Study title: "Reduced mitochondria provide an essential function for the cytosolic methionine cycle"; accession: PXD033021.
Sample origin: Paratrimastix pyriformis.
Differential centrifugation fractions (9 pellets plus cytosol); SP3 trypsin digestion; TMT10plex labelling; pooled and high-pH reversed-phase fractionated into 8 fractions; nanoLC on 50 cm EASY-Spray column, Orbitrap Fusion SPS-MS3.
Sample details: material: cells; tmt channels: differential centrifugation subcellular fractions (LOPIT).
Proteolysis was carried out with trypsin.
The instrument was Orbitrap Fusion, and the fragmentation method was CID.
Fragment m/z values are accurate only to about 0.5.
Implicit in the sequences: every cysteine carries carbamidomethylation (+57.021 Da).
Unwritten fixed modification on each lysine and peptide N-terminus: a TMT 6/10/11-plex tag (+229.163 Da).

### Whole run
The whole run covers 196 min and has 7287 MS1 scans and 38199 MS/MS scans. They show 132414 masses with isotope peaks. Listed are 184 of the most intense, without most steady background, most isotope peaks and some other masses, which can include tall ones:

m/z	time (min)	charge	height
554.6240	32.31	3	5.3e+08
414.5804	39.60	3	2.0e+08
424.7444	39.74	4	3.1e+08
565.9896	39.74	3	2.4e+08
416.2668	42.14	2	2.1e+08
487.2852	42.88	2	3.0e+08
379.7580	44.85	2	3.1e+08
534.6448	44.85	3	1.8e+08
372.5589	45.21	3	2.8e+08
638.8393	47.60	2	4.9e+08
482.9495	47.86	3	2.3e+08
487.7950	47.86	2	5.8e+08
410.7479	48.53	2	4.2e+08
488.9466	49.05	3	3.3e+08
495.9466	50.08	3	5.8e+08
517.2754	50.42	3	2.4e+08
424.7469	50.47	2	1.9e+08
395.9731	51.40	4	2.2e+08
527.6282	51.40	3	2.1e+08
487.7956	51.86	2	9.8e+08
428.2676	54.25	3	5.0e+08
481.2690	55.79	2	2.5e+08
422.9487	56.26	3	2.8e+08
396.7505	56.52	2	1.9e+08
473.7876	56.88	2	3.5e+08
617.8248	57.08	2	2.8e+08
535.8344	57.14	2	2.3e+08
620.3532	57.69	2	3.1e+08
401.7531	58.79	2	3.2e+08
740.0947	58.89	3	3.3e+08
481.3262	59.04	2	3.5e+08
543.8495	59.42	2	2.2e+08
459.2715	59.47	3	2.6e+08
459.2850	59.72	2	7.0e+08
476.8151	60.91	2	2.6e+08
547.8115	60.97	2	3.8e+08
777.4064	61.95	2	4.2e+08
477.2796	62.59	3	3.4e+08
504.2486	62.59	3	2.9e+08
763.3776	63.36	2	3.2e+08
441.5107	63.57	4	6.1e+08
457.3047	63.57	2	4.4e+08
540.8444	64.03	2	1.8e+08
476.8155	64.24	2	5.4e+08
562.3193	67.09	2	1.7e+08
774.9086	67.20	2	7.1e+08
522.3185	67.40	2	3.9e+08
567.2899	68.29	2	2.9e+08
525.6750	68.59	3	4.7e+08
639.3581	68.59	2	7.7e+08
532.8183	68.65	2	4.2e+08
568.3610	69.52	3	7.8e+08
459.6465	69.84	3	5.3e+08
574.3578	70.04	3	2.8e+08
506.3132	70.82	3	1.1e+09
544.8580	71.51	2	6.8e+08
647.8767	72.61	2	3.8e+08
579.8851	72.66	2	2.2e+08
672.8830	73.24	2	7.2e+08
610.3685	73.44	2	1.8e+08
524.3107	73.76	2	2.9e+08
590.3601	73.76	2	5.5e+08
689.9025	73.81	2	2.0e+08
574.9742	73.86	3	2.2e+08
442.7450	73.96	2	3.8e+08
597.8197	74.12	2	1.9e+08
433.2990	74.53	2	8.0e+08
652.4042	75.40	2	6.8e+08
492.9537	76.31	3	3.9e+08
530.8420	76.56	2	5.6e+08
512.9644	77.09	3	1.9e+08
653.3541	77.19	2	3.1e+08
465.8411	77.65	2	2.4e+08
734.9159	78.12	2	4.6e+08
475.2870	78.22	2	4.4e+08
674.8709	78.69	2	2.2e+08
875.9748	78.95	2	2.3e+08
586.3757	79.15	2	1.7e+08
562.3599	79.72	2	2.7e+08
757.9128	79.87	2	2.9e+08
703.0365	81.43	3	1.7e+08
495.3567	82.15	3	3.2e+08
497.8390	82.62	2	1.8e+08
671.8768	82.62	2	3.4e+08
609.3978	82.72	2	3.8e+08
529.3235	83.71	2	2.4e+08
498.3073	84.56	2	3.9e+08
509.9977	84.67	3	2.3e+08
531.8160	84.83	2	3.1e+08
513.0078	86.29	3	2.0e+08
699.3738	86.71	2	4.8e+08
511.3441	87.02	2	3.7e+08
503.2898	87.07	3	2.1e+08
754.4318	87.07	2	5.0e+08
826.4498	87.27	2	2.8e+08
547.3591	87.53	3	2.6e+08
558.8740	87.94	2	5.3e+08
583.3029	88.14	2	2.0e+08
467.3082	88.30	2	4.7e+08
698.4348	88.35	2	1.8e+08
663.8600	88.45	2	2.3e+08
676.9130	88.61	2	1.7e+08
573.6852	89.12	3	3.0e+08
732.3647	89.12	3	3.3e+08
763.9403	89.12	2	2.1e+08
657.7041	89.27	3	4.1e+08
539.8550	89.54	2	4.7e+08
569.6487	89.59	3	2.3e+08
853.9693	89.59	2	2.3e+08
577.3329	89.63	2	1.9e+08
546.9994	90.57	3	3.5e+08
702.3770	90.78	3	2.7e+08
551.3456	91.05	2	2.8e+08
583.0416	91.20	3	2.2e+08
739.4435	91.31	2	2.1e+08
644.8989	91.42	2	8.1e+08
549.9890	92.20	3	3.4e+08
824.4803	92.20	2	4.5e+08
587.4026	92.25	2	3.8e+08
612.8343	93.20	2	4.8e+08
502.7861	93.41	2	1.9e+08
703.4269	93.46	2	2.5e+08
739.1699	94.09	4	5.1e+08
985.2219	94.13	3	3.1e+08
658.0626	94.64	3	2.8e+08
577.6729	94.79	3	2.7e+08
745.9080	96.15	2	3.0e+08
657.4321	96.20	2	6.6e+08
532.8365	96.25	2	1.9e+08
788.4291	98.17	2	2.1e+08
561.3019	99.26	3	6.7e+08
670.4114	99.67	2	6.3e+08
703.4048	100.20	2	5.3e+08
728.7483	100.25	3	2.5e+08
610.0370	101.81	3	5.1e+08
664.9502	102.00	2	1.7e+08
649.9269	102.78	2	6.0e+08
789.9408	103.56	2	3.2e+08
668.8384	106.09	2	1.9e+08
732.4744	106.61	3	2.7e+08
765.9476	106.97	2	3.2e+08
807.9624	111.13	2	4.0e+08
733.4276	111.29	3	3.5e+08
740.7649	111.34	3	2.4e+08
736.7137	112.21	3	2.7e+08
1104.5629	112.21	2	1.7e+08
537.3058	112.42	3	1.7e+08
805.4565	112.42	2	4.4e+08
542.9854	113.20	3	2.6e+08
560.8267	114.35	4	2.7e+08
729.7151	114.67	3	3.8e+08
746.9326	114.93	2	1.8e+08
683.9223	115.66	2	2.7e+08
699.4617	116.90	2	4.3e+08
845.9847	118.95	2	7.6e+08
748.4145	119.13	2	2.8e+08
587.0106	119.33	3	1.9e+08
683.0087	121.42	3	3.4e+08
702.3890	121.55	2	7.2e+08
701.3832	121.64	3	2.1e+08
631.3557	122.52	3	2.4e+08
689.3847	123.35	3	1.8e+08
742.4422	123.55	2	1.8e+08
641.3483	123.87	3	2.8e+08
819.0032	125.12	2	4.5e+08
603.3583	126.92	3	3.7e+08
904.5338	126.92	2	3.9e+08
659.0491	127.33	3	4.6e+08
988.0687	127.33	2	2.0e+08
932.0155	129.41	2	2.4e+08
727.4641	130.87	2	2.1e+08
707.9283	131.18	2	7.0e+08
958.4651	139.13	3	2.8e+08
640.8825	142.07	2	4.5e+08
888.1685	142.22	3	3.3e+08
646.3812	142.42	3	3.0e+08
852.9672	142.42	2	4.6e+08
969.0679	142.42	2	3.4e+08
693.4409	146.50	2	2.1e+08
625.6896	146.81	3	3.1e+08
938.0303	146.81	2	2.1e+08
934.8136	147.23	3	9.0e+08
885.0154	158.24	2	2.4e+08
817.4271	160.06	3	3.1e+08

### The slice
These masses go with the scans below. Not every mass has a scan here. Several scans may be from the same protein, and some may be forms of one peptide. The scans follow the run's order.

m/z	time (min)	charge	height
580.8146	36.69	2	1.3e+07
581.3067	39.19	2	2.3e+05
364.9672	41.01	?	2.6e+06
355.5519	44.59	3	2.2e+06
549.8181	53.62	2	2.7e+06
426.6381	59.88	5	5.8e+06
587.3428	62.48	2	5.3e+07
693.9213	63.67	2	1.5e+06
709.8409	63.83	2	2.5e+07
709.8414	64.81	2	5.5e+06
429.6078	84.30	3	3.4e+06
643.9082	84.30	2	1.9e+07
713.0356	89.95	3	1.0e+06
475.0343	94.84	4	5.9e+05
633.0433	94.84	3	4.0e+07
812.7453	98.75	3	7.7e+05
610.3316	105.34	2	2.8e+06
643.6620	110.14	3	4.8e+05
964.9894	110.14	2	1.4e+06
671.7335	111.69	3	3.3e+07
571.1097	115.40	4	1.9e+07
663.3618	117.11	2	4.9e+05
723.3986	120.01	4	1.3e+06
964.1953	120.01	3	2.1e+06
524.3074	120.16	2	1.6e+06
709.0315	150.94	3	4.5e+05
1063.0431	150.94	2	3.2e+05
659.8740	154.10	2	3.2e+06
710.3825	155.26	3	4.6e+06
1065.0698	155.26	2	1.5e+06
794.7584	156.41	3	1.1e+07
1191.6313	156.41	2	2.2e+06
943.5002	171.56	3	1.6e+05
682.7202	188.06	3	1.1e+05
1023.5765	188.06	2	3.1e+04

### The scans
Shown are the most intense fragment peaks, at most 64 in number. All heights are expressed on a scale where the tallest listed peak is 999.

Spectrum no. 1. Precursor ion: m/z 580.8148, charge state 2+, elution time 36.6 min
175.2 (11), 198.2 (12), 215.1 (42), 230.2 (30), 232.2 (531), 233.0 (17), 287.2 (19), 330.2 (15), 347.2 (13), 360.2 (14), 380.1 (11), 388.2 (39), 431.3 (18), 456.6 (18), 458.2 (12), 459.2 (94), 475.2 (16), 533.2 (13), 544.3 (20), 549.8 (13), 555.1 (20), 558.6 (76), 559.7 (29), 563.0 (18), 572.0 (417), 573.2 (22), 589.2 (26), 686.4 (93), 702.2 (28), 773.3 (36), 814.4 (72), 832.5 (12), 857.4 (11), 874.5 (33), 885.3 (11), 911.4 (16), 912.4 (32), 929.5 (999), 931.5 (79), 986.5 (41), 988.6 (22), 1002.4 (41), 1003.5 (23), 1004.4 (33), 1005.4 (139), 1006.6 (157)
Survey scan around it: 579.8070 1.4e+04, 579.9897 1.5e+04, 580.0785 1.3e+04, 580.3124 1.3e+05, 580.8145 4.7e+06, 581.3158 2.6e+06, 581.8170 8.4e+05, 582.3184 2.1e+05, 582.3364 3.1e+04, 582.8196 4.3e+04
Peak annotations: y(2)-NH3 (215.1), y(2) (232.2), y(3) (347.2), b(2) (388.2), b(3) (459.2), a(4) (544.3), parent-H2O^2+ (572.0), y(5) (589.2), b(5) (686.4), y(6) (702.2), y(7) (773.3), b(6) (814.4), y(8) (874.5), b(7)-NH3 (912.4), b(7) (929.5), b(8) (986.5)
Leading candidate: GTALNQDGR (firm, 99%)
Protein: Narbonolide/10-deoxymethynolide synthase PikA1 (PAPYR_8948, A0ABQ8U9J5)

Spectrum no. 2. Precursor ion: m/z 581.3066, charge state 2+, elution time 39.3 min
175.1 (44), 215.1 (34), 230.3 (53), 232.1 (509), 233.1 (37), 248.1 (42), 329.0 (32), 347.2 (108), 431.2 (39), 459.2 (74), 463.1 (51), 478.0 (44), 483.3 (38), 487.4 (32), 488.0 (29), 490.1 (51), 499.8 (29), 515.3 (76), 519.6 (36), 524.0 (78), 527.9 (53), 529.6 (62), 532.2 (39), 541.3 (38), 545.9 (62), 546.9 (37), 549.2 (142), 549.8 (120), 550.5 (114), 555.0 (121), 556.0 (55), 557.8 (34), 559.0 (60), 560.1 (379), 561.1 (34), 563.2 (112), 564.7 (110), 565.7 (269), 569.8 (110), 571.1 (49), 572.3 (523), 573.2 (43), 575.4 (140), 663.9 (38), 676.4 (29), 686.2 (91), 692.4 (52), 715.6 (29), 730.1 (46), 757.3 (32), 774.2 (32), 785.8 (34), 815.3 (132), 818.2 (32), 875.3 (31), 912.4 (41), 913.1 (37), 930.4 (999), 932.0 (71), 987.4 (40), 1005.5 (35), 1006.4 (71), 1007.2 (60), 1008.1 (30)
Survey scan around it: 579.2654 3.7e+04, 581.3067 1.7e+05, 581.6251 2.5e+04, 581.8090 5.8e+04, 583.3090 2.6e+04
Compared with scan 1, the neutral mass is about 0.98 Da heavier. Shared peaks include that scan's b(3), y(2) and y(3).
Peak annotations: y(1) (175.1), y(2)-NH3 (215.1), y(2) (232.1), y(3) (347.2), a(3) (431.2), b(3) (459.2), y(6)-NH3 or b(5) (686.2), y(7)-NH3 (757.3), b(6) (815.3), y(8) (875.3), b(7)-H2O (912.4), b(7) (930.4), b(8) (987.4)
Leading candidate: GTALNQ[+0.9840]DGR (firm, 98%)
Protein: Narbonolide/10-deoxymethynolide synthase PikA1 (PAPYR_8948, A0ABQ8U9J5)

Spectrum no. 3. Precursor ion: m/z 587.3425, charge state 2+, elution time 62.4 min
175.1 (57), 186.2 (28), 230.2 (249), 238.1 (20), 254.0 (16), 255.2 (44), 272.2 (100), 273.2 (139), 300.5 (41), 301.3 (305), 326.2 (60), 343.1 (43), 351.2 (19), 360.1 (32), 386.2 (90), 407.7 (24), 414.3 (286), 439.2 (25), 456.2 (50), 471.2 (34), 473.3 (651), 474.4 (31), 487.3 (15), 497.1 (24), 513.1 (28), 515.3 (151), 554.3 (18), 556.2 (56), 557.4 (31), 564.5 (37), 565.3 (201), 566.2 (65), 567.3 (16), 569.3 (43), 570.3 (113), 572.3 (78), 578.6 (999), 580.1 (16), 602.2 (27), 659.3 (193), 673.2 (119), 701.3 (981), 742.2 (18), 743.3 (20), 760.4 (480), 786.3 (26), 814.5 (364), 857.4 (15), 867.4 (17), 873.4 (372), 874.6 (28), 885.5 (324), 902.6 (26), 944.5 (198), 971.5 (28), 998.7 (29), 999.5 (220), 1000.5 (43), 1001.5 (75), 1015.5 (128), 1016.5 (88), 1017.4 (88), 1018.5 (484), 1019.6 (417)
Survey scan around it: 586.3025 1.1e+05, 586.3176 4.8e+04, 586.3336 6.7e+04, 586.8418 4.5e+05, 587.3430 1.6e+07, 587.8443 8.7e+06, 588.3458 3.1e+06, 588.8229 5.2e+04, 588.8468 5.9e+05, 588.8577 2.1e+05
Peak annotations: y(1) (175.1), y(2)-NH3 (272.2), a(1) (273.2), b(1) (301.3), y(3)-NH3 (343.1), y(3) (360.1), a(2) (386.2), b(2) (414.3), y(4)-NH3 (456.2), y(4) (473.3), y(4) isotope (474.4), a(3) (487.3), b(3) (515.3), b(4)-H2O (554.3), b(4) (572.3), parent-H2O^2+ (578.6), y(5) (602.2), y(6) (659.3), b(5) (701.3), y(7) (760.4), b(6) (814.5), y(8) (873.4), y(8) isotope (874.6), b(7) (885.5), a(8) (971.5), b(8) (999.5), b(8) isotope (1000.5)
Leading candidate: AITGELANR (firm, 99%)
Protein: Narbonolide/10-deoxymethynolide synthase PikA1 (PAPYR_8948, A0ABQ8U9J5)

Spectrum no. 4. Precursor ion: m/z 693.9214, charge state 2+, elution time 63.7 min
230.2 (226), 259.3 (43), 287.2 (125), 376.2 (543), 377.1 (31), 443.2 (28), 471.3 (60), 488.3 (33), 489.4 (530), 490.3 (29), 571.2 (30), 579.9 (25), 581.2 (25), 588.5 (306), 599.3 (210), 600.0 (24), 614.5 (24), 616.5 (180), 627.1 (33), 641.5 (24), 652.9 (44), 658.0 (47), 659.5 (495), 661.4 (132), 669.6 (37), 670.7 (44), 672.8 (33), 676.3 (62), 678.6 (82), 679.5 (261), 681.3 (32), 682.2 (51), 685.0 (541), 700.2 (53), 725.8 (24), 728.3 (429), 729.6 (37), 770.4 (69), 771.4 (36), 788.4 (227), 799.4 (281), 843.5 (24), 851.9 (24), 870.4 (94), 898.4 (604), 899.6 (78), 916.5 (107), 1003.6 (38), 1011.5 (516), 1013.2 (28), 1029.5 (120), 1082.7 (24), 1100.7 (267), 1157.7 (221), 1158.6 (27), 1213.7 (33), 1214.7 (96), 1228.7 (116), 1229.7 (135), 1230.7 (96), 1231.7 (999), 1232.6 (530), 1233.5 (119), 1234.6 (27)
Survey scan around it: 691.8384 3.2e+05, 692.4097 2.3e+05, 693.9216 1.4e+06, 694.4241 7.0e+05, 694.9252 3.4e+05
Peak annotations: a(1) (259.3), b(1) (287.2), y(1) (376.2), y(1) isotope (377.1), a(3) (443.2), y(2) (489.4), y(2) isotope (490.3), y(3) (588.5), b(4) (599.3), y(4)-H2O (641.5), y(4) (659.5), parent-H2O^2+ (685.0), b(5) (728.3), y(5)-H2O (770.4), y(5) (788.4), b(6) (799.4), a(7) (870.4), b(7) (898.4), y(6) (916.5), y(7) (1003.6), b(8) (1011.5), y(8)-H2O (1082.7), y(8) (1100.7)
Leading candidate: GPSQEAVIK (firm, 99%)
Protein: Narbonolide/10-deoxymethynolide synthase PikA1 (PAPYR_8948, A0ABQ8U9J5)

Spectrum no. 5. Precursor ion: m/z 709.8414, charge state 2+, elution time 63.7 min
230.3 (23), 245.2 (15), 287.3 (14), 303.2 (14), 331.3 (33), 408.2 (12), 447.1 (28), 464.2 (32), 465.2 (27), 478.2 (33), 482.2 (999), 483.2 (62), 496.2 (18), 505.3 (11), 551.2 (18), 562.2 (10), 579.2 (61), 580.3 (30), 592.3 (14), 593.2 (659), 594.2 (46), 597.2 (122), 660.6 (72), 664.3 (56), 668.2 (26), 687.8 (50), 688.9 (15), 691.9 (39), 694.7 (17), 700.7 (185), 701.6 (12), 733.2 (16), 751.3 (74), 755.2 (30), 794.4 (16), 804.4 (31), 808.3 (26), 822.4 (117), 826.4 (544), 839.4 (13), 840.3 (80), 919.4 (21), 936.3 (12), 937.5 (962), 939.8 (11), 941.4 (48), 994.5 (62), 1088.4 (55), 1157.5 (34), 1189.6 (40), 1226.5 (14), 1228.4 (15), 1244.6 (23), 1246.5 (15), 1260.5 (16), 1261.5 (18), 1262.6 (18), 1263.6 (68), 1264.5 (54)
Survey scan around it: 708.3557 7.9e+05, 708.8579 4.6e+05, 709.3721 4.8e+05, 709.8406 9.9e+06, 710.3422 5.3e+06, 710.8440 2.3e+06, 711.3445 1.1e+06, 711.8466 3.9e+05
Peak annotations: b(1) (331.3), y(4)-H2O (464.2), b(2) (478.2), y(4) (482.2), y(4) isotope (483.2), y(5)-H2O (579.2), b(3) (593.2), b(3) isotope (594.2), y(5) (597.2), b(4) (664.3), y(6) (668.2), parent-H2O^2+ (700.7), b(5) (751.3), y(7) (755.2), b(6)-H2O (804.4), y(8)-H2O (808.3), b(6) (822.4), y(8) (826.4), b(7)-H2O (919.4), b(7) (937.5), y(9) (941.4), b(8) (994.5), y(10) (1088.4), b(9) (1157.5), b(10) (1244.6)
Leading candidate: TFDASAN[+0.9840]GYSR (firm, 99%)
Protein: Narbonolide/10-deoxymethynolide synthase PikA1 (PAPYR_8948, A0ABQ8U9J5)

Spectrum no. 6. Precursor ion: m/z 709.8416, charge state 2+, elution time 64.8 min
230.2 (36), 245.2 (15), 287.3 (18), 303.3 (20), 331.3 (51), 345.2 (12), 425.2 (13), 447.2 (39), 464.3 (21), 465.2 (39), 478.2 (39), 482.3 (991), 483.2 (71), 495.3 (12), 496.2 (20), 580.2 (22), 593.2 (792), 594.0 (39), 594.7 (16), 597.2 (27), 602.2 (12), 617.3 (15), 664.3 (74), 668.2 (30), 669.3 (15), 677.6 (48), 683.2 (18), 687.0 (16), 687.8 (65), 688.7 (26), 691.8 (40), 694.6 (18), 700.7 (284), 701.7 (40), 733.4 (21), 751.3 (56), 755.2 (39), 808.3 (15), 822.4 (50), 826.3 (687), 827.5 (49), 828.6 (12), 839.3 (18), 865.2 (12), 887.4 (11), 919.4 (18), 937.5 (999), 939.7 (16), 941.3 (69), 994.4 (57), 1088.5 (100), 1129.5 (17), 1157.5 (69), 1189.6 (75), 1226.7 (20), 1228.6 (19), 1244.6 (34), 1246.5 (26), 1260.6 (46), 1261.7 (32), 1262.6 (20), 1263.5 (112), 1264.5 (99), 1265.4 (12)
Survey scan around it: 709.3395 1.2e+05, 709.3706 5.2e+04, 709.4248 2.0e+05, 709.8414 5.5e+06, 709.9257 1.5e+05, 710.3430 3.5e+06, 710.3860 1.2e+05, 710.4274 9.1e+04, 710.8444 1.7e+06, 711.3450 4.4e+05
The same precursor as scan 5. Shared peaks include scan 5's b(10), y(4), y(5), y(6), y(7), y(8), y(9) and y(10).
Peak annotations: b(1) (331.3), y(3) (425.2), y(4)-H2O (464.3), y(4)-NH3 (465.2), b(2) (478.2), y(4) (482.3), y(4) isotope (483.2), y(5)-NH3 (580.2), b(3) (593.2), y(5) (597.2), b(4) (664.3), y(6) (668.2), y(6) isotope (669.3), parent-H2O^2+ (700.7), b(5)-H2O (733.4), b(5) (751.3), y(7) (755.2), b(6) (822.4), y(8) (826.3), b(7) (937.5), y(9) (941.3), b(8) (994.4), y(10) (1088.5), b(9) (1157.5), b(10)-H2O (1226.7), b(10) (1244.6)
Leading candidate: TFDASAN[+0.9840]GYSR (firm, 99%)
Protein: Narbonolide/10-deoxymethynolide synthase PikA1 (PAPYR_8948, A0ABQ8U9J5)

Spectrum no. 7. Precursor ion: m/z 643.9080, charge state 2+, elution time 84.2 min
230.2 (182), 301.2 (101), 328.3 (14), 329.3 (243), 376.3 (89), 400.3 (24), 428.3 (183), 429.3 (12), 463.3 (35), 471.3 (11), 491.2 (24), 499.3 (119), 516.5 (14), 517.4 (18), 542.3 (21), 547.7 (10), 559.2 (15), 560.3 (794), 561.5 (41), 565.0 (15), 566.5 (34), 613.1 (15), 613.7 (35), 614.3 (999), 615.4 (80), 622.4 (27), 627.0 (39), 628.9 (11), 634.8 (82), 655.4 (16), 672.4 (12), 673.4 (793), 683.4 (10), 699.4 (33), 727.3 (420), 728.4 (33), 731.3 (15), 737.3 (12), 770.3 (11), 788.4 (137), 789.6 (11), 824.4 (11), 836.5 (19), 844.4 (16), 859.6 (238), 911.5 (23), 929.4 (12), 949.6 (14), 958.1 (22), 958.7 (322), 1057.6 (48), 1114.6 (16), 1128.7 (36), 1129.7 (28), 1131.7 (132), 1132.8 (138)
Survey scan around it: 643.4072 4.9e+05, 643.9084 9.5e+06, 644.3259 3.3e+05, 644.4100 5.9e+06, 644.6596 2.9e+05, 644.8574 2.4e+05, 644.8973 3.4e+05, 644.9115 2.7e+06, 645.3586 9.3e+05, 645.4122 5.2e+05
Peak annotations: a(1) (301.2), b(1) (329.3), y(1) (376.3), a(2) (400.3), b(2) (428.3), b(2) isotope (429.3), y(2) (463.3), b(3) (499.3), y(3)-H2O (542.3), y(3) (560.3), y(3) isotope (561.5), b(4) (614.3), b(4) isotope (615.4), parent-H2O^2+ (634.8), y(4) (673.4), a(5) (699.4), b(5) (727.3), b(5) isotope (728.4), y(5) (788.4), y(5) isotope (789.6), b(6) (824.4), y(6) (859.6), b(7) (911.5), y(7) (958.7)
Leading candidate: VVADIPSK (firm, 99%)
Protein: Narbonolide/10-deoxymethynolide synthase PikA1 (PAPYR_8948, A0ABQ8U9J5)

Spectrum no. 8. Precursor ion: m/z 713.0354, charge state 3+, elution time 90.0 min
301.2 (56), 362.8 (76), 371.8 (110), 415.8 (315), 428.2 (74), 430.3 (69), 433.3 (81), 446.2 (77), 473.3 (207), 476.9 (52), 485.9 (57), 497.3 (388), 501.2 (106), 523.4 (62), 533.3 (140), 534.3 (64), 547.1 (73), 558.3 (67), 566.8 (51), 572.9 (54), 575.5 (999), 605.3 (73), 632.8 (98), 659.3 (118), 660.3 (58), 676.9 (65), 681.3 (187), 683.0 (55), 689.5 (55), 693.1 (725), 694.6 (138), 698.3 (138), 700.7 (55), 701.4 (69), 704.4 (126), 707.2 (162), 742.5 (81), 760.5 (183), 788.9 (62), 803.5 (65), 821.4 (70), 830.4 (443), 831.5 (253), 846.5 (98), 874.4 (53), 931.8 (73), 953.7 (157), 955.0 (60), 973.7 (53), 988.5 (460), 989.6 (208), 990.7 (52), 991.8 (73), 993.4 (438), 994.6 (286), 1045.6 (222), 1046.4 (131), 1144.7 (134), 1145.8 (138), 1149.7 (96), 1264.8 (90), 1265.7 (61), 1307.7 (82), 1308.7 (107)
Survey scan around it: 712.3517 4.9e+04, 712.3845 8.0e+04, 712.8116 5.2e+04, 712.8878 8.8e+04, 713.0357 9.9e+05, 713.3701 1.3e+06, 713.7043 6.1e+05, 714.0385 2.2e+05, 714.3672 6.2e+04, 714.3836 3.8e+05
Peak annotations: y(7)^2+ (415.8), y(4)-H2O (428.2), b(2) (430.3), y(4) (446.2), a(3) (473.3), y(8)^2+ (497.3), b(3) (501.2), b(9)^2+ (523.4), y(5) (533.3), y(5) isotope (534.3), b(4) (558.3), b(10)^2+ (572.9), y(10)^2+ (575.5), y(11)^2+ (632.8), b(5) (659.3), b(5) isotope (660.3), y(12)^2+ (689.5), parent-H2O^3+ (707.2), b(6)-H2O (742.5), b(6) (760.5), y(7) (830.4), y(7) isotope (831.5), b(14)^2+ (846.5), b(8) (988.5), b(8) isotope (989.6), y(8) (993.4), y(8) isotope (994.6), b(9) (1045.6), b(9) isotope (1046.4), b(10) (1144.7), b(11) (1307.7)
Leading candidate: SLAGTTLDGVYHCSGLTR (firm, 99%)
Protein: Narbonolide/10-deoxymethynolide synthase PikA1 (PAPYR_8948, A0ABQ8U9J5)

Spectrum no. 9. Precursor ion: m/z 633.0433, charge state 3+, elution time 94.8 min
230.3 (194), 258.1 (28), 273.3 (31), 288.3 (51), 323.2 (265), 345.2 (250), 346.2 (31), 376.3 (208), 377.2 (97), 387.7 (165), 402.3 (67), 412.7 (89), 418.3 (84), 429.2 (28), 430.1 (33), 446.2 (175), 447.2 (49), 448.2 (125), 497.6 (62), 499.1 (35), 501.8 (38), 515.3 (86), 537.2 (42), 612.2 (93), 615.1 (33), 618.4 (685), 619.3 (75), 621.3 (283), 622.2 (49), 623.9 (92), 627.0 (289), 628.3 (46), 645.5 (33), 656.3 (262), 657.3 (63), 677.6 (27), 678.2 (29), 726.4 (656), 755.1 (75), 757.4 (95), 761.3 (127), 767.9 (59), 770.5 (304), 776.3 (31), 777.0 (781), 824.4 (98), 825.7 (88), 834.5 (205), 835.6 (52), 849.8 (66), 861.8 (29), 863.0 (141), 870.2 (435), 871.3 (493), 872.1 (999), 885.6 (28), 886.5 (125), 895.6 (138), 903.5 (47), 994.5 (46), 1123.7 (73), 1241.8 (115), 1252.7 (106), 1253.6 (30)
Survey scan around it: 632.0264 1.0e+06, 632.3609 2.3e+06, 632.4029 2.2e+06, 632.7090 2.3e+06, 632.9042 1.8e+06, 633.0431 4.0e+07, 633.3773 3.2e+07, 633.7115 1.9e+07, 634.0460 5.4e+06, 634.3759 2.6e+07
Peak annotations: y(3)^2+ (323.2), b(1) (345.2), y(1) (376.3), y(4)^2+ (387.7), b(6)^2+ (412.7), a(2) (418.3), b(2) (446.2), b(2) isotope (447.2), b(7)^2+ (448.2), y(6)^2+ (501.8), a(3) or y(2)-NH3 (515.3), y(9)^2+ (621.3), b(10)^2+ (627.0), y(3) (645.5), b(4) (656.3), b(4) isotope (657.3), y(10)^2+ (678.2), y(11)^2+ (726.4), y(4)-NH3 (757.4), b(12)^2+ (761.3), y(12)^2+ (777.0), b(6) (824.4), y(5)-H2O (885.6), y(5)-NH3 (886.5), b(7) (895.6), y(5) (903.5), b(8) (994.5), b(9) (1123.7), y(9) (1241.8), b(10) (1252.7), b(10) isotope (1253.6)
Leading candidate: DTPLPAAVEELRK (firm, 99%)
Protein: Narbonolide/10-deoxymethynolide synthase PikA1 (PAPYR_8948, A0ABQ8U9J5)

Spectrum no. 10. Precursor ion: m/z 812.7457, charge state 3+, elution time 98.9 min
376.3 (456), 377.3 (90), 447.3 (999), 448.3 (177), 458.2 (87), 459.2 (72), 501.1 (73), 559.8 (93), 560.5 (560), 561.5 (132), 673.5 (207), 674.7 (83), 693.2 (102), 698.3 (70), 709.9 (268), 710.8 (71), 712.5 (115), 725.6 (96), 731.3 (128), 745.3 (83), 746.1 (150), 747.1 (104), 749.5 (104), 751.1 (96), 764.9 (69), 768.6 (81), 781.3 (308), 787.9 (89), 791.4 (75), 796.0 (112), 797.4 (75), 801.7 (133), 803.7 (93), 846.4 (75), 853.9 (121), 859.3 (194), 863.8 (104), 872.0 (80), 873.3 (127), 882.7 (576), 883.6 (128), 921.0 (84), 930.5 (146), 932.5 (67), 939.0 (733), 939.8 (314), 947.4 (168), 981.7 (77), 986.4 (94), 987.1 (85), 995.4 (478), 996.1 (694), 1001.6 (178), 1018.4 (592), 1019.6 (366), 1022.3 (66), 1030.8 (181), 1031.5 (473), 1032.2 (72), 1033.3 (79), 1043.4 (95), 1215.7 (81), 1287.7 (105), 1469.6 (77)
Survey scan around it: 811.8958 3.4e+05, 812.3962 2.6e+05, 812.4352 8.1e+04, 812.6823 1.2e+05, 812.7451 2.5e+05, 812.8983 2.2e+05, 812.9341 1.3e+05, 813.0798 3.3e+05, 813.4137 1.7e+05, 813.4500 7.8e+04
Peak annotations: y(1) (376.3), y(1) isotope (377.3), y(2) (447.3), y(2) isotope (448.3), y(3) (560.5), y(3) isotope (561.5), y(4) (673.5), y(11)^2+ (709.9), b(5) (731.3), y(12)^2+ (745.3), y(14)^2+ (853.9), b(15)-H2O^2+ (873.3), b(15)^2+ (882.7), y(16)^2+ (932.5), b(16)^2+ (939.0), b(7) (947.4), b(17)-H2O^2+ (986.4), b(17)^2+ (995.4), b(8) (1018.4), b(8) isotope (1019.6), b(18)^2+ (1031.5)
Leading candidate: VDESASEAPADEM[+15.9949]DALIAK (firm, 99%)
Protein: Narbonolide/10-deoxymethynolide synthase PikA1 (PAPYR_8948, A0ABQ8U9J5)

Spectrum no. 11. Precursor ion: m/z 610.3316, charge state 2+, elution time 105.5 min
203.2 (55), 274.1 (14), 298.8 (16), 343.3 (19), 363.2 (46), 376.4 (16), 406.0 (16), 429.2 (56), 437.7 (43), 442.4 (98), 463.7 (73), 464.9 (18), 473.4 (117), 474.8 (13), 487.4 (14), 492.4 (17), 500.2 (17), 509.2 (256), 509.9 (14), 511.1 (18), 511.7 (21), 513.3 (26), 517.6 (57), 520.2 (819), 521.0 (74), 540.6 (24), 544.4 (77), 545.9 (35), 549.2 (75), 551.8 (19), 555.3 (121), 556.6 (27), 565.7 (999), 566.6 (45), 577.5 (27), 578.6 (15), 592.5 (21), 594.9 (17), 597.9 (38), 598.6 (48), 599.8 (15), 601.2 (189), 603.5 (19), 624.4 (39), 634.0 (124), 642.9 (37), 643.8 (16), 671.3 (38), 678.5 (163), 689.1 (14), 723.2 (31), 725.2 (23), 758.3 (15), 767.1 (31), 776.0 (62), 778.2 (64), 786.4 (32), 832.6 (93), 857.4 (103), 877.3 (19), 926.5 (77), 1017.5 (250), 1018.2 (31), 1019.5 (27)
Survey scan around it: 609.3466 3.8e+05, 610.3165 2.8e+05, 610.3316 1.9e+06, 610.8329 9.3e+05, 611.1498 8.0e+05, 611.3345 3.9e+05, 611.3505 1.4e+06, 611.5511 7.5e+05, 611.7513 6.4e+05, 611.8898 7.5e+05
Peak annotations: y(2) (203.2), y(3) (363.2), b(2) (442.4), b(3) (513.3), y(5) (549.2), parent-H2O^2+ (601.2), b(5) (671.3), b(6) (786.4), b(7) (857.4), b(8) (1017.5)
Leading candidate: LVAGTDACLA (firm, 99%)
Protein: Narbonolide/10-deoxymethynolide synthase PikA1 (PAPYR_8948, A0ABQ8U9J5)

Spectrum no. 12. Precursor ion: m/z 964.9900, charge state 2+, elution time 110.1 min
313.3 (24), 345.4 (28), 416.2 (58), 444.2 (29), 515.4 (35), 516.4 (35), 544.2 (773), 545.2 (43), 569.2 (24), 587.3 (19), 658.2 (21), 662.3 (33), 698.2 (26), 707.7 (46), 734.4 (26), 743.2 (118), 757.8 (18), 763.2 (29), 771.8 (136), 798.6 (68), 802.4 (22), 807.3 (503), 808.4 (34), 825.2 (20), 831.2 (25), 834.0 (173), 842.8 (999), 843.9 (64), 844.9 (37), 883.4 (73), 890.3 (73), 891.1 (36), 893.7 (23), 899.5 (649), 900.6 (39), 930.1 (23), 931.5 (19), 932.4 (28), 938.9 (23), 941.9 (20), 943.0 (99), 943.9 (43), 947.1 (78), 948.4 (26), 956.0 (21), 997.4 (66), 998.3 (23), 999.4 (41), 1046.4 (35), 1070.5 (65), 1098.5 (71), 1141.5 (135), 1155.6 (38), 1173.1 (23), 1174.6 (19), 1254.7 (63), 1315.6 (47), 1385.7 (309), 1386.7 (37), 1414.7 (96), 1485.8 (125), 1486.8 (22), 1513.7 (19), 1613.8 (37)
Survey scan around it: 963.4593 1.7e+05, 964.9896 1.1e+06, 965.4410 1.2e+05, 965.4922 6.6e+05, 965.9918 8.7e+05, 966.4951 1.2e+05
Peak annotations: b(2) (416.2), y(5) (444.2), y(6) (515.4), a(3) (516.4), b(3) (544.2), b(3) isotope (545.2), b(7) (883.4), y(10) (932.4), parent-H2O^2+ (956.0), b(8) (997.4), b(8) isotope (998.3), y(11) (1046.4), a(9) (1070.5), b(9) (1098.5), b(10) (1155.6), y(12) (1174.6), b(11) (1315.6), y(15) (1385.7), b(12) (1414.7), b(13) (1485.8), b(13) isotope (1486.8), y(16) (1513.7), b(15) (1613.8)
Leading candidate: DAQPGGQNTGCVAGAALL (firm, 99%)
Protein: Narbonolide/10-deoxymethynolide synthase PikA1 (PAPYR_8948, A0ABQ8U9J5)

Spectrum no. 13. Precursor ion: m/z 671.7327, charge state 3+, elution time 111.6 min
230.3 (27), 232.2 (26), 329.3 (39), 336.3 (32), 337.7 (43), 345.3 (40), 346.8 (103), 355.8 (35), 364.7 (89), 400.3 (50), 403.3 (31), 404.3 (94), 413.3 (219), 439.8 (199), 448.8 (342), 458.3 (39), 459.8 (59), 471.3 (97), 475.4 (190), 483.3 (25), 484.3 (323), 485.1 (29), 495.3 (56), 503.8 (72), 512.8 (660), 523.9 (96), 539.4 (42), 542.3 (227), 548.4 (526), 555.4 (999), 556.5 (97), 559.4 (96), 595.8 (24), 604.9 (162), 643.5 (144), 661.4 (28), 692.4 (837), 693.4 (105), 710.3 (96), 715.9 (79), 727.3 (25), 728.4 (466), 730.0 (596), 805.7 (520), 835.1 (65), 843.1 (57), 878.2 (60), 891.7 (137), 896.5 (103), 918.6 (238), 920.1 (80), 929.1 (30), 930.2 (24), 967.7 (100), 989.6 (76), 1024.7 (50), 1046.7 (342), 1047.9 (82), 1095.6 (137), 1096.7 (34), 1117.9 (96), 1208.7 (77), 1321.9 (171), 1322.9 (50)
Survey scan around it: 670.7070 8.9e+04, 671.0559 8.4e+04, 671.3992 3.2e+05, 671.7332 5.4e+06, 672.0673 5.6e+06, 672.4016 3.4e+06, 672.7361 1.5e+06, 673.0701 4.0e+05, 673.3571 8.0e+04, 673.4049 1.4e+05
Peak annotations: y(2) (232.2), b(1) (329.3), y(3) (345.3), y(6)^2+ (346.8), b(2) (400.3), y(7)^2+ (403.3), b(7)^2+ (413.3), y(4) (458.3), y(8)^2+ (459.8), b(3) (471.3), b(9)-H2O^2+ (475.4), b(9)^2+ (484.3), y(9)^2+ (495.3), b(10)-H2O^2+ (503.8), b(10)^2+ (512.8), y(10)^2+ (523.9), b(11)-H2O^2+ (539.4), b(4) (542.3), b(11)^2+ (548.4), y(5) (555.4), y(5) isotope (556.5), y(11)^2+ (559.4), b(12)^2+ (604.9), y(13)^2+ or a(5) (643.5), b(13)^2+ (661.4), y(6) (692.4), y(6) isotope (693.4), b(6)-H2O (710.3), b(6) (728.4), b(14)^2+ (730.0), y(7) (805.7), b(16)^2+ (835.1), y(18)^2+ (843.1), b(17)^2+ (891.7), b(8) (896.5), y(8) (918.6), b(18)^2+ (920.1), b(9) (967.7), y(9) (989.6), b(10) (1024.7), y(10) (1046.7), y(10) isotope (1047.9), b(11) (1095.6), b(11) isotope (1096.7), y(11) (1117.9), b(12) (1208.7), b(13) (1321.9), b(13) isotope (1322.9)
Leading candidate: VAAAEGPAAGALLHPLLGR (firm, 99%)
Protein: Narbonolide/10-deoxymethynolide synthase PikA1 (PAPYR_8948, A0ABQ8U9J5)

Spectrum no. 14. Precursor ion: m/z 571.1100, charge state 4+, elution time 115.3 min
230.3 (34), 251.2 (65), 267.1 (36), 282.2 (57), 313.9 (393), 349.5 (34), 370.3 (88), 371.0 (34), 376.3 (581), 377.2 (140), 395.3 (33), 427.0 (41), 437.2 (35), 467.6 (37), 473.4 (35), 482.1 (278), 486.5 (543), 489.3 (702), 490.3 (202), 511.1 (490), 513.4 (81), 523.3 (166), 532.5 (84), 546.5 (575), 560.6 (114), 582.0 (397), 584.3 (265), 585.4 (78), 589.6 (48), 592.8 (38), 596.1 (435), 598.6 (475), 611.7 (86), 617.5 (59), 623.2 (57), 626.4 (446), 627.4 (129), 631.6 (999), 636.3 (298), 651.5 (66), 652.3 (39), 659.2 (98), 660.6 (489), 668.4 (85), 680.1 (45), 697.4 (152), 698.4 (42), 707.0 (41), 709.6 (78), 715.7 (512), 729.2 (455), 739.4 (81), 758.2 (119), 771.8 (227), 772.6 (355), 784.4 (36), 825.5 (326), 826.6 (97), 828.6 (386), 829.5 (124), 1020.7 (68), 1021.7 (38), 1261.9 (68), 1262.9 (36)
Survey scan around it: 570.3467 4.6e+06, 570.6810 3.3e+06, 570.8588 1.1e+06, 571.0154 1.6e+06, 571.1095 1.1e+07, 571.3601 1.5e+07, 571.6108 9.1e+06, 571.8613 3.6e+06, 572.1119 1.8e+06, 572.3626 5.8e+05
Peak annotations: y(3)^2+ (313.9), y(4)^2+ (370.3), y(1) (376.3), y(1) isotope (377.2), y(5)^2+ (427.0), b(7)^2+ (482.1), y(11)^3+ (486.5), y(2) (489.3), y(2) isotope (490.3), y(7)^2+ (511.1), b(3) (513.4), b(8)^2+ (546.5), y(8)^2+ (560.6), b(9)^2+ (582.0), b(4) (584.3), b(4) isotope (585.4), y(9)^2+ (596.1), b(15)^3+ (598.6), y(3) (626.4), y(3) isotope (627.4), b(10)^2+ (631.6), b(16)^3+ (636.3), y(10)-H2O^2+ (651.5), y(10)^2+ (660.6), b(11)^2+ (680.1), b(5) (697.4), b(5) isotope (698.4), b(12)^2+ (715.7), y(11)^2+ (729.2), y(4) (739.4), b(13)^2+ (771.8), b(6) (825.5), b(6) isotope (826.6), b(14)^2+ (828.6), y(7) (1020.7), y(7) isotope (1021.7), b(10) (1261.9), b(10) isotope (1262.9)
Leading candidate: VALALQHEAVPAILHLK (firm, 99%)
Protein: Narbonolide/10-deoxymethynolide synthase PikA1 (PAPYR_8948, A0ABQ8U9J5)

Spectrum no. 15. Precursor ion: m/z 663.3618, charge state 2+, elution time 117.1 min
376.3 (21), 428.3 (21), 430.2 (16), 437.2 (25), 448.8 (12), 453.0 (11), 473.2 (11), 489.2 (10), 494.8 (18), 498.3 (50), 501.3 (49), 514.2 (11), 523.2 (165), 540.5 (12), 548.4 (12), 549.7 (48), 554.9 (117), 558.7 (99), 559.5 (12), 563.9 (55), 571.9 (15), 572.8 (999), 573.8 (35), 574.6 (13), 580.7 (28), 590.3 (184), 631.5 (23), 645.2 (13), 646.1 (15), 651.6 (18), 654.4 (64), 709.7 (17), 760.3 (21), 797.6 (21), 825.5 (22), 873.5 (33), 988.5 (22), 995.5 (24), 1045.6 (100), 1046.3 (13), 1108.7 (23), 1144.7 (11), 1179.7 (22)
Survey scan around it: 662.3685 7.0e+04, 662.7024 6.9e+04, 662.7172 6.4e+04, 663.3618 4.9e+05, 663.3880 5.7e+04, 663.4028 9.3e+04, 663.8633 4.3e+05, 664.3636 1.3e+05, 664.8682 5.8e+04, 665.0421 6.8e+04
Relative to scan 8, the neutral mass is about 811.38 Da lighter. Recurring here: scan 8's b(3), b(6), b(8) and b(9).
Peak annotations: b(3) (501.3), parent-H2O^2+ (654.4), b(6) (760.3), y(8) (825.5), b(7) (873.5), b(8) (988.5), b(9) (1045.6)
Leading candidate: SLAGTTLDGVY (good, 90%)
Protein: Narbonolide/10-deoxymethynolide synthase PikA1 (PAPYR_8948, A0ABQ8U9J5)

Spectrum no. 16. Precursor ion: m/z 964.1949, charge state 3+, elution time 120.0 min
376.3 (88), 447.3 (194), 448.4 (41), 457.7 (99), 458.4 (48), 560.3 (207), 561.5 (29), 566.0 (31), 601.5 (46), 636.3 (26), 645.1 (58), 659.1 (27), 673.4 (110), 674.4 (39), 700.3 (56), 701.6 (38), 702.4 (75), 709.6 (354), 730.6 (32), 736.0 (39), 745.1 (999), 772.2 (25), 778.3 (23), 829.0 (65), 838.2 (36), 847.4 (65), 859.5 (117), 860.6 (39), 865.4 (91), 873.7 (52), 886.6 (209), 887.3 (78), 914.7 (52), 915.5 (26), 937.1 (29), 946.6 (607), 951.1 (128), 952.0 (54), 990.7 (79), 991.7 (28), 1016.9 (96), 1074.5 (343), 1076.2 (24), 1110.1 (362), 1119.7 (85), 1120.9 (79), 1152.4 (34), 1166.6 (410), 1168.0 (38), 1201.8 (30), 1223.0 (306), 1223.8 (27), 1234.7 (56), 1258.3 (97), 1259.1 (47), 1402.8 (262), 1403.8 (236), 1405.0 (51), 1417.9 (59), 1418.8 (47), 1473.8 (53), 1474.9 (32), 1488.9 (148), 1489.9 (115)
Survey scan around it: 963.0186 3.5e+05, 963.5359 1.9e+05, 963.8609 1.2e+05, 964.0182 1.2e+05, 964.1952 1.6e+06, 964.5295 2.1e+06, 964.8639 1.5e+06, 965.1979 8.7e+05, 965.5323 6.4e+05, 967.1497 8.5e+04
Against scan 10, the neutral mass is about 454.35 Da heavier. The peaks in common include that scan's y(1), y(2), y(3) and y(4). Moved by the same mass, divided by the ion's charge: scan 10's b(16)^2+ to 1166.6 (b(18)^2+ here), b(17)^2+ to 1223.0 (b(19)^2+ here), b(18)^2+ to 1258.3 (b(20)^2+ here).
Peak annotations: y(1) (376.3), y(2) (447.3), y(2) isotope (448.4), b(4)^2+ (457.7), y(3) (560.3), y(3) isotope (561.5), b(6)^2+ (566.0), b(7)^2+ (601.5), y(4) (673.4), y(4) isotope (674.4), b(9)^2+ (709.6), b(10)^2+ (745.1), b(12)^2+ (829.0), y(6) (859.5), y(6) isotope (860.6), b(13)^2+ or a(4) (886.6), b(4) (914.7), b(4) isotope (915.5), b(14)^2+ (951.1), y(7) (990.7), y(7) isotope (991.7), b(15)^2+ (1016.9), b(16)^2+ (1074.5), y(8) (1119.7), b(18)^2+ (1166.6), b(7) (1201.8), b(19)^2+ (1223.0), y(9) (1234.7), b(20)^2+ (1258.3), y(11) (1402.8), y(11) isotope (1403.8), b(9) (1417.9), b(9) isotope (1418.8), y(12) (1473.8), y(12) isotope (1474.9), b(10) (1488.9), b(10) isotope (1489.9)
Leading candidate: LKVDESASEAPADEMDALIAK (firm, 99%)
Protein: Narbonolide/10-deoxymethynolide synthase PikA1 (PAPYR_8948, A0ABQ8U9J5)

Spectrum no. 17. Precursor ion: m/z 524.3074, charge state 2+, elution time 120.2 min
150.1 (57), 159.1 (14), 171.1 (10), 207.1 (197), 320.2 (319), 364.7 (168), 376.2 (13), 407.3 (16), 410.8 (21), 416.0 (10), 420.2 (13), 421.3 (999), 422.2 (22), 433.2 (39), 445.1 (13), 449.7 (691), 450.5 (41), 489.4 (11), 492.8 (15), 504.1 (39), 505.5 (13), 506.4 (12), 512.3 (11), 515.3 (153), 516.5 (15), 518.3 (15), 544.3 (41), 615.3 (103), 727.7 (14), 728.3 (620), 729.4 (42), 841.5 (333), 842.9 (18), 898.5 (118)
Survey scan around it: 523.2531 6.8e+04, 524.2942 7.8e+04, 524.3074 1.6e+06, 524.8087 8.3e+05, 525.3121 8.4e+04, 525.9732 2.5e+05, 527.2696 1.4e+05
Peak annotations: y(1) (150.1), y(2) (207.1), y(3) (320.2), y(4) (433.2), y(5) (504.1), parent-H2O^2+ (515.3), b(3) (544.3), b(4) (615.3), b(5) (728.3), b(5) isotope (729.4), b(6) (841.5), b(7) (898.5)
Leading candidate: NTVAIIGM (firm, 99%)
Protein: Narbonolide/10-deoxymethynolide synthase PikA1 (PAPYR_8948, A0ABQ8U9J5)

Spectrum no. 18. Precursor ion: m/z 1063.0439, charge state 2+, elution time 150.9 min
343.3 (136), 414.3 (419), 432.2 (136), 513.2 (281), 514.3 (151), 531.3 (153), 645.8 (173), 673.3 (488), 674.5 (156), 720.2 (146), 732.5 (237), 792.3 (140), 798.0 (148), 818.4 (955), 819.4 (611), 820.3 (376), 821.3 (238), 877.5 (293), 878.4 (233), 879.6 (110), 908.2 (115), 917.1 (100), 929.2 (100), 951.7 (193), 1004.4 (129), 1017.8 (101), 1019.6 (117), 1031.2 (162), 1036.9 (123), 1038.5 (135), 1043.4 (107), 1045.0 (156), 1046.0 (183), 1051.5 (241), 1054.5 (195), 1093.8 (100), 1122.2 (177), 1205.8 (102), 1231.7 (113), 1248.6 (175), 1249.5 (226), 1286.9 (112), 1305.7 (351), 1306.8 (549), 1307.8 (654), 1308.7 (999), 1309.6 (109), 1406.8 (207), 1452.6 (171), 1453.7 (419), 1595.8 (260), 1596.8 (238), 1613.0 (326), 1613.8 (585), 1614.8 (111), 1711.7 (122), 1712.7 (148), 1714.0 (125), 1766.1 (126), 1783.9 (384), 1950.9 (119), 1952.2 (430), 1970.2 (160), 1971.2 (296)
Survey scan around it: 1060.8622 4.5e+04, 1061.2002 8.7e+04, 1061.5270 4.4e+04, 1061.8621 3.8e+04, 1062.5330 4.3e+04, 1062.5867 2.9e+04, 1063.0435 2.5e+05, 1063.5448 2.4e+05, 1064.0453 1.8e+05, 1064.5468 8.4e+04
Peak annotations: b(1) (343.3), b(2) (414.3), y(4) (432.2), b(3) or y(5)-H2O (513.2), y(5) (531.3), b(4) (673.3), b(4) isotope (674.5), y(8) (818.4), y(8) isotope (819.4), b(6) (877.5), y(10) (1004.4), y(12) (1248.6), y(13) (1305.7), b(10) (1307.8), b(11) (1406.8), y(14) (1452.6), y(15) (1613.0), y(16) (1711.7), y(16) isotope (1712.7), b(17) (1950.9)
Leading candidate: LAVCFGPFADVGMVAADR (firm, 99%)
Protein: Narbonolide/10-deoxymethynolide synthase PikA1 (PAPYR_8948, A0ABQ8U9J5)

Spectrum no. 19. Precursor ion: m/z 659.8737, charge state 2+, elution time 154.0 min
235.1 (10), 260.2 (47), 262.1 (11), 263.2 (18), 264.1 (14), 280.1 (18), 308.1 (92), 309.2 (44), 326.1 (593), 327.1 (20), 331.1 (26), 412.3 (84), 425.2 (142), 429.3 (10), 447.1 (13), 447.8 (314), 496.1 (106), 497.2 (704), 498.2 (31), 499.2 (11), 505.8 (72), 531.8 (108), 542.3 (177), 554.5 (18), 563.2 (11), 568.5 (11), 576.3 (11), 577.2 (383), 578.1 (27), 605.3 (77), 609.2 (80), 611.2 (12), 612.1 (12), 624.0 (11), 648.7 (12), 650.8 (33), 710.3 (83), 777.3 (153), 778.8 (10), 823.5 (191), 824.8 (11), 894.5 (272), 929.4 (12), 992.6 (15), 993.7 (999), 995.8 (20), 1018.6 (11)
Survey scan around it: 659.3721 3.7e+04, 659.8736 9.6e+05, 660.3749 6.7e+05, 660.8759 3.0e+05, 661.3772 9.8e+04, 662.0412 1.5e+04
Peak annotations: y(2)-H2O (308.1), y(2) (326.1), y(3) (425.2), y(4) (496.1), b(4) (542.3), y(5) (609.2), parent-H2O^2+ (650.8), b(6) (710.3), y(7) (777.3), b(7) (823.5), b(8) (894.5), b(9) (993.7)
Leading candidate: AAGLPALAVCF (firm, 99%)
Protein: Narbonolide/10-deoxymethynolide synthase PikA1 (PAPYR_8948, A0ABQ8U9J5)

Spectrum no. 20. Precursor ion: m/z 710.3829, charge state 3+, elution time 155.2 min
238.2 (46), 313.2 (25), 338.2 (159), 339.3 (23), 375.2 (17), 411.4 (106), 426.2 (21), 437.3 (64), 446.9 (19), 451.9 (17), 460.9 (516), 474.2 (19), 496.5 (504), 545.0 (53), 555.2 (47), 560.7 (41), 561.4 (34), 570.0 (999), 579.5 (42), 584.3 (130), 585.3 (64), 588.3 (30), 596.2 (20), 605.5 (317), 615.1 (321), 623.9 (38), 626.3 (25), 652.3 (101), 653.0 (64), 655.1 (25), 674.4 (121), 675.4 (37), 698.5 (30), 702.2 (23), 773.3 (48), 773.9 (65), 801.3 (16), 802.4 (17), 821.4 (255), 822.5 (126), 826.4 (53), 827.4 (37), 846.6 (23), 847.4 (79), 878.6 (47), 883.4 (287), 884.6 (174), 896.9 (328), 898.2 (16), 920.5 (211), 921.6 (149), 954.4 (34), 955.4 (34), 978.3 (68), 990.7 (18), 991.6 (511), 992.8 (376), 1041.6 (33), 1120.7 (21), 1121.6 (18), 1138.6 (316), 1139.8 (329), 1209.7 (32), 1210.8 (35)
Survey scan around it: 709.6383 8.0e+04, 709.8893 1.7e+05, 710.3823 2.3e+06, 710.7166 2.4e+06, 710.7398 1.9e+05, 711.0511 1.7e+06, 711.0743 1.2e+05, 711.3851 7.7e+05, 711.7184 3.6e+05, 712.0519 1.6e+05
Peak annotations: y(2) (338.2), b(5)^2+ (411.4), y(3) (437.3), b(6)^2+ (460.9), b(2) (474.2), b(7)^2+ (496.5), b(8)^2+ (545.0), y(10)^2+ (570.0), y(4) (584.3), y(4) isotope (585.3), b(9)^2+ (588.3), y(11)^2+ (605.5), b(10)-H2O^2+ (615.1), b(10)^2+ (623.9), b(11)^2+ (652.3), y(12)^2+ (655.1), b(4) (674.4), b(4) isotope (675.4), b(5) (821.4), b(5) isotope (822.5), y(6) (826.4), y(7) (883.4), y(7) isotope (884.6), b(15)^2+ (896.9), b(6) (920.5), b(6) isotope (921.6), y(8) (954.4), b(7) (991.6), y(9) (1041.6), y(10) (1138.6), y(11) (1209.7)
Leading candidate: MLAEFVAPSAGLEFVYR (firm, 99%)
Protein: Narbonolide/10-deoxymethynolide synthase PikA1 (PAPYR_8948, A0ABQ8U9J5)

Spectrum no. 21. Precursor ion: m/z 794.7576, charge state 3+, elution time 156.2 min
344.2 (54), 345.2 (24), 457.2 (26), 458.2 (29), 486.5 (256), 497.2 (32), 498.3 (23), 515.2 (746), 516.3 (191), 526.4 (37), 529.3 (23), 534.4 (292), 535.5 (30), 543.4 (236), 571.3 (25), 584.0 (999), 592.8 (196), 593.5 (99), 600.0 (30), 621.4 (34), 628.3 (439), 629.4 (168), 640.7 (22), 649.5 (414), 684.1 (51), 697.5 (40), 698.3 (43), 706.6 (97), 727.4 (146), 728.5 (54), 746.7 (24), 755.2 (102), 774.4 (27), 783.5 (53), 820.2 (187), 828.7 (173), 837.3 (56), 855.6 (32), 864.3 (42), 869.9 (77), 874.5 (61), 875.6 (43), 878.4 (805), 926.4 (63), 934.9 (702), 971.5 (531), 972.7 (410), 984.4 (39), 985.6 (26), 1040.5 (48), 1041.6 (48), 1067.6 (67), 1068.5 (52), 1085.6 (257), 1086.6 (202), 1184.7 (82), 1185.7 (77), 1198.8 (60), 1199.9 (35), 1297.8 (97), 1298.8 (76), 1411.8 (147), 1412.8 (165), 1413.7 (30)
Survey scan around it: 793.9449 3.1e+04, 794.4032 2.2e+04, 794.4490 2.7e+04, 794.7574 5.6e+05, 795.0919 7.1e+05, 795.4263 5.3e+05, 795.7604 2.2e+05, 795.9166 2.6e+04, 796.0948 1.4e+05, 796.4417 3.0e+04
Peak annotations: y(8)^2+ (486.5), y(4)-H2O (497.2), y(4) (515.2), y(4) isotope (516.3), y(9)^2+ (543.4), b(8)^2+ (592.8), y(10)^2+ (600.0), b(3) (621.4), y(5) (628.3), y(5) isotope (629.4), y(11)^2+ or b(9)^2+ (649.5), b(10)-H2O^2+ (697.5), b(10)^2+ (706.6), y(6) (727.4), y(6) isotope (728.5), b(11)^2+ (755.2), b(12)^2+ (828.7), b(5) (837.3), y(7) (874.5), y(7) isotope (875.6), b(13)^2+ (878.4), b(14)^2+ (934.9), y(8) (971.5), y(8) isotope (972.7), b(6) (984.4), b(6) isotope (985.6), b(7) or y(9) (1085.6), b(8) (1184.7), b(8) isotope (1185.7), y(10) (1198.8), y(10) isotope (1199.9), y(11) or b(9) (1297.8), b(10) (1411.8)
Leading candidate: YEVSEFTVLNPFVLPNER (firm, 99%)
Protein: Narbonolide/10-deoxymethynolide synthase PikA1 (PAPYR_8948, A0ABQ8U9J5)

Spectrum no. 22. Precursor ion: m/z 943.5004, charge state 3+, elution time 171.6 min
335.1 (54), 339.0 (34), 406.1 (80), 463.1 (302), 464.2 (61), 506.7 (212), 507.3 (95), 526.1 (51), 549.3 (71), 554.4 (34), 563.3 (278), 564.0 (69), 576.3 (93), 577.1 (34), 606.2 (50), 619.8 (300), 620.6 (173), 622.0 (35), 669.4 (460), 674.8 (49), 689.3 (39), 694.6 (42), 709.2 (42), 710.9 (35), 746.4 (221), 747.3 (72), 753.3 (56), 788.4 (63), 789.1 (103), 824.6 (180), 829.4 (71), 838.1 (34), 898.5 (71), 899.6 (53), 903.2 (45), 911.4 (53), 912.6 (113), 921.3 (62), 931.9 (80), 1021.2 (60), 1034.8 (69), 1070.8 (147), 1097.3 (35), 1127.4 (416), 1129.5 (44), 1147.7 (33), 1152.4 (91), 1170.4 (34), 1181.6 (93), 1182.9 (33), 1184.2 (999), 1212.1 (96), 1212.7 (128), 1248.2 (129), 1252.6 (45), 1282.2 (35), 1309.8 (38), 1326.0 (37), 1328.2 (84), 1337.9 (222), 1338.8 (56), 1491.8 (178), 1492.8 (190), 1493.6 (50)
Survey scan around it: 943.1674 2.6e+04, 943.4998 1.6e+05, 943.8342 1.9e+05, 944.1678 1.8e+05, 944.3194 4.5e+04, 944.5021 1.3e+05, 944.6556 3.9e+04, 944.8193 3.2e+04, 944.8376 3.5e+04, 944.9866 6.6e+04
Peak annotations: y(2) (335.1), y(3) (406.1), y(4) (463.1), y(4) isotope (464.2), b(7)^2+ (506.7), b(8)^2+ (563.3), y(5) (576.3), b(9)^2+ (619.8), b(10)^2+ (669.4), b(4) (694.6), y(14)^2+ (746.4), y(7) (788.4), b(13)^2+ (789.1), b(14)^2+ (824.6), b(6) (898.5), b(6) isotope (899.6), b(17)^2+ (1021.2), b(18)^2+ (1070.8), b(19)^2+ (1127.4), y(10) (1181.6), b(21)^2+ (1212.1), b(22)^2+ (1248.2), y(11) (1252.6), a(10) (1309.8), b(23)^2+ (1328.2), b(10) (1337.9), b(10) isotope (1338.8), y(14) (1491.8), y(14) isotope (1492.8)
Leading candidate: DHIVM[+15.9949]GNIIVPAAAFMDVLLGACR (firm, 99%)
Protein: Narbonolide/10-deoxymethynolide synthase PikA1 (PAPYR_8948, A0ABQ8U9J5)

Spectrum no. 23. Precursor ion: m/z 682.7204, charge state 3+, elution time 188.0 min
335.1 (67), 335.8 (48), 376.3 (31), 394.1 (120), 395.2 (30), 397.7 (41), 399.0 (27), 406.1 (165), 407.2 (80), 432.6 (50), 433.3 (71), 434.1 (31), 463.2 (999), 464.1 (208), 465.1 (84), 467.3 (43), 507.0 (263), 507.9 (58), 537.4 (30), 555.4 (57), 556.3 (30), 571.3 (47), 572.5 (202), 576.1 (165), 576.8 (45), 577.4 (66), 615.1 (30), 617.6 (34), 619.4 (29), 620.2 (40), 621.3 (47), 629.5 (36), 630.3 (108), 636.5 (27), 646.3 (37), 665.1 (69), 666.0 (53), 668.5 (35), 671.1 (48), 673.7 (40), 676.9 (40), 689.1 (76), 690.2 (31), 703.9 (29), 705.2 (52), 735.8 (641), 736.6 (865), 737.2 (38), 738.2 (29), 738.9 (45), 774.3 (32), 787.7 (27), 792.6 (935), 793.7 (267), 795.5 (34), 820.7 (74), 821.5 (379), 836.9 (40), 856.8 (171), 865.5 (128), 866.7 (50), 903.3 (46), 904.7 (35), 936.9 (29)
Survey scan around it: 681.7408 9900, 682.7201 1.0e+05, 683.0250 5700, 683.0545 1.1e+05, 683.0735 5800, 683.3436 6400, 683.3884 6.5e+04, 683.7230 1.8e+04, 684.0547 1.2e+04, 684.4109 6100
Compared with scan 22, this peptide measures about 782.34 Da lighter. Recurring here: that scan's y(2), y(3), y(4) and y(5). Shifted by that mass, divided by the ion's charge: that scan's b(10) to 555.4 (b(3) here), b(17)^2+ to 630.3 (b(10)^2+ here), b(19)^2+ to 735.8 (b(12)^2+ here), b(22)^2+ to 856.8 (b(15)^2+ here).
Peak annotations: y(2) (335.1), y(3) (406.1), y(4) (463.2), y(4) isotope (464.1), b(8)^2+ (507.0), b(3)-H2O (537.4), b(3) (555.4), b(9)^2+ (572.5), y(5) (576.1), b(10)^2+ (630.3), b(12)^2+ (735.8), b(13)^2+ (792.6), b(15)^2+ (856.8), b(7) (865.5), b(7) isotope (866.7)
Leading candidate: IIVPAAAFMDVLLGACR (firm, 99%)
Protein: Narbonolide/10-deoxymethynolide synthase PikA1 (PAPYR_8948, A0ABQ8U9J5)

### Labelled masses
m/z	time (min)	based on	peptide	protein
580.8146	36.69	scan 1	GTALNQDGR	Narbonolide/10-deoxymethynolide synthase PikA1 (A0ABQ8U9J5)
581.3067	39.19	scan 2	GTALNQ[+0.9840]DGR	Narbonolide/10-deoxymethynolide synthase PikA1 (A0ABQ8U9J5)
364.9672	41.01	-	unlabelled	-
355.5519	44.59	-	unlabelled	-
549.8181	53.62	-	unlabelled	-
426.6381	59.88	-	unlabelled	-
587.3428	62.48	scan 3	AITGELANR	Narbonolide/10-deoxymethynolide synthase PikA1 (A0ABQ8U9J5)
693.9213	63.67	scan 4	GPSQEAVIK	Narbonolide/10-deoxymethynolide synthase PikA1 (A0ABQ8U9J5)
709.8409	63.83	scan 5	TFDASAN[+0.9840]GYSR	Narbonolide/10-deoxymethynolide synthase PikA1 (A0ABQ8U9J5)
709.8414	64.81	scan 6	TFDASAN[+0.9840]GYSR	Narbonolide/10-deoxymethynolide synthase PikA1 (A0ABQ8U9J5)
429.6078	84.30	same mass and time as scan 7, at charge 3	VVADIPSK	Narbonolide/10-deoxymethynolide synthase PikA1 (A0ABQ8U9J5)
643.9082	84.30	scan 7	VVADIPSK	Narbonolide/10-deoxymethynolide synthase PikA1 (A0ABQ8U9J5)
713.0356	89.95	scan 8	SLAGTTLDGVYHCSGLTR	Narbonolide/10-deoxymethynolide synthase PikA1 (A0ABQ8U9J5)
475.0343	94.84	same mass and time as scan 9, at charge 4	DTPLPAAVEELRK	Narbonolide/10-deoxymethynolide synthase PikA1 (A0ABQ8U9J5)
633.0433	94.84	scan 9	DTPLPAAVEELRK	Narbonolide/10-deoxymethynolide synthase PikA1 (A0ABQ8U9J5)
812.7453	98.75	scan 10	VDESASEAPADEM[+15.9949]DALIAK	Narbonolide/10-deoxymethynolide synthase PikA1 (A0ABQ8U9J5)
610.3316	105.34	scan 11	LVAGTDACLA	Narbonolide/10-deoxymethynolide synthase PikA1 (A0ABQ8U9J5)
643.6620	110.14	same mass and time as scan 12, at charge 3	DAQPGGQNTGCVAGAALL	Narbonolide/10-deoxymethynolide synthase PikA1 (A0ABQ8U9J5)
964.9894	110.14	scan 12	DAQPGGQNTGCVAGAALL	Narbonolide/10-deoxymethynolide synthase PikA1 (A0ABQ8U9J5)
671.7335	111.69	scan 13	VAAAEGPAAGALLHPLLGR	Narbonolide/10-deoxymethynolide synthase PikA1 (A0ABQ8U9J5)
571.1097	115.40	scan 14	VALALQHEAVPAILHLK	Narbonolide/10-deoxymethynolide synthase PikA1 (A0ABQ8U9J5)
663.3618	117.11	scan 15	SLAGTTLDGVY	Narbonolide/10-deoxymethynolide synthase PikA1 (A0ABQ8U9J5)
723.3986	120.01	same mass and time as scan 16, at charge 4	LKVDESASEAPADEMDALIAK	Narbonolide/10-deoxymethynolide synthase PikA1 (A0ABQ8U9J5)
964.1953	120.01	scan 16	LKVDESASEAPADEMDALIAK	Narbonolide/10-deoxymethynolide synthase PikA1 (A0ABQ8U9J5)
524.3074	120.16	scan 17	NTVAIIGM	Narbonolide/10-deoxymethynolide synthase PikA1 (A0ABQ8U9J5)
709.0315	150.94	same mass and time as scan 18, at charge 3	LAVCFGPFADVGMVAADR	Narbonolide/10-deoxymethynolide synthase PikA1 (A0ABQ8U9J5)
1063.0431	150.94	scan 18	LAVCFGPFADVGMVAADR	Narbonolide/10-deoxymethynolide synthase PikA1 (A0ABQ8U9J5)
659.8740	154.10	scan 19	AAGLPALAVCF	Narbonolide/10-deoxymethynolide synthase PikA1 (A0ABQ8U9J5)
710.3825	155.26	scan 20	MLAEFVAPSAGLEFVYR	Narbonolide/10-deoxymethynolide synthase PikA1 (A0ABQ8U9J5)
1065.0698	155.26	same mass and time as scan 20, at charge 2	MLAEFVAPSAGLEFVYR	Narbonolide/10-deoxymethynolide synthase PikA1 (A0ABQ8U9J5)
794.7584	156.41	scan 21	YEVSEFTVLNPFVLPNER	Narbonolide/10-deoxymethynolide synthase PikA1 (A0ABQ8U9J5)
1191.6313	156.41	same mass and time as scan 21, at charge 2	YEVSEFTVLNPFVLPNER	Narbonolide/10-deoxymethynolide synthase PikA1 (A0ABQ8U9J5)
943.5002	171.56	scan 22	DHIVM[+15.9949]GNIIVPAAAFMDVLLGACR	Narbonolide/10-deoxymethynolide synthase PikA1 (A0ABQ8U9J5)
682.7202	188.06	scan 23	IIVPAAAFMDVLLGACR	Narbonolide/10-deoxymethynolide synthase PikA1 (A0ABQ8U9J5)
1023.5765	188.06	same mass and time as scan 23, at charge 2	IIVPAAAFMDVLLGACR	Narbonolide/10-deoxymethynolide synthase PikA1 (A0ABQ8U9J5)

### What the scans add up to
- Scans 1, 2, 3, 4, 5, 6, 7, 8, 9, 10, 11, 12, 13, 14, 15, 16, 17, 18, 19, 20, 21, 22 and 23: 21 peptides of Narbonolide/10-deoxymethynolide synthase PikA1 (PAPYR_8948, A0ABQ8U9J5). These scans cover residues 2390-2407, 2443-2459, 2519-2531, 2555-2572, 2591-2614, 2766-2795, 2829-2836, 3057-3067, 3095-3103, 3112-3120, 3191-3207, 3511-3520, 3745-3771, 3791-3814 and 3826-3843 of its 17079 residues.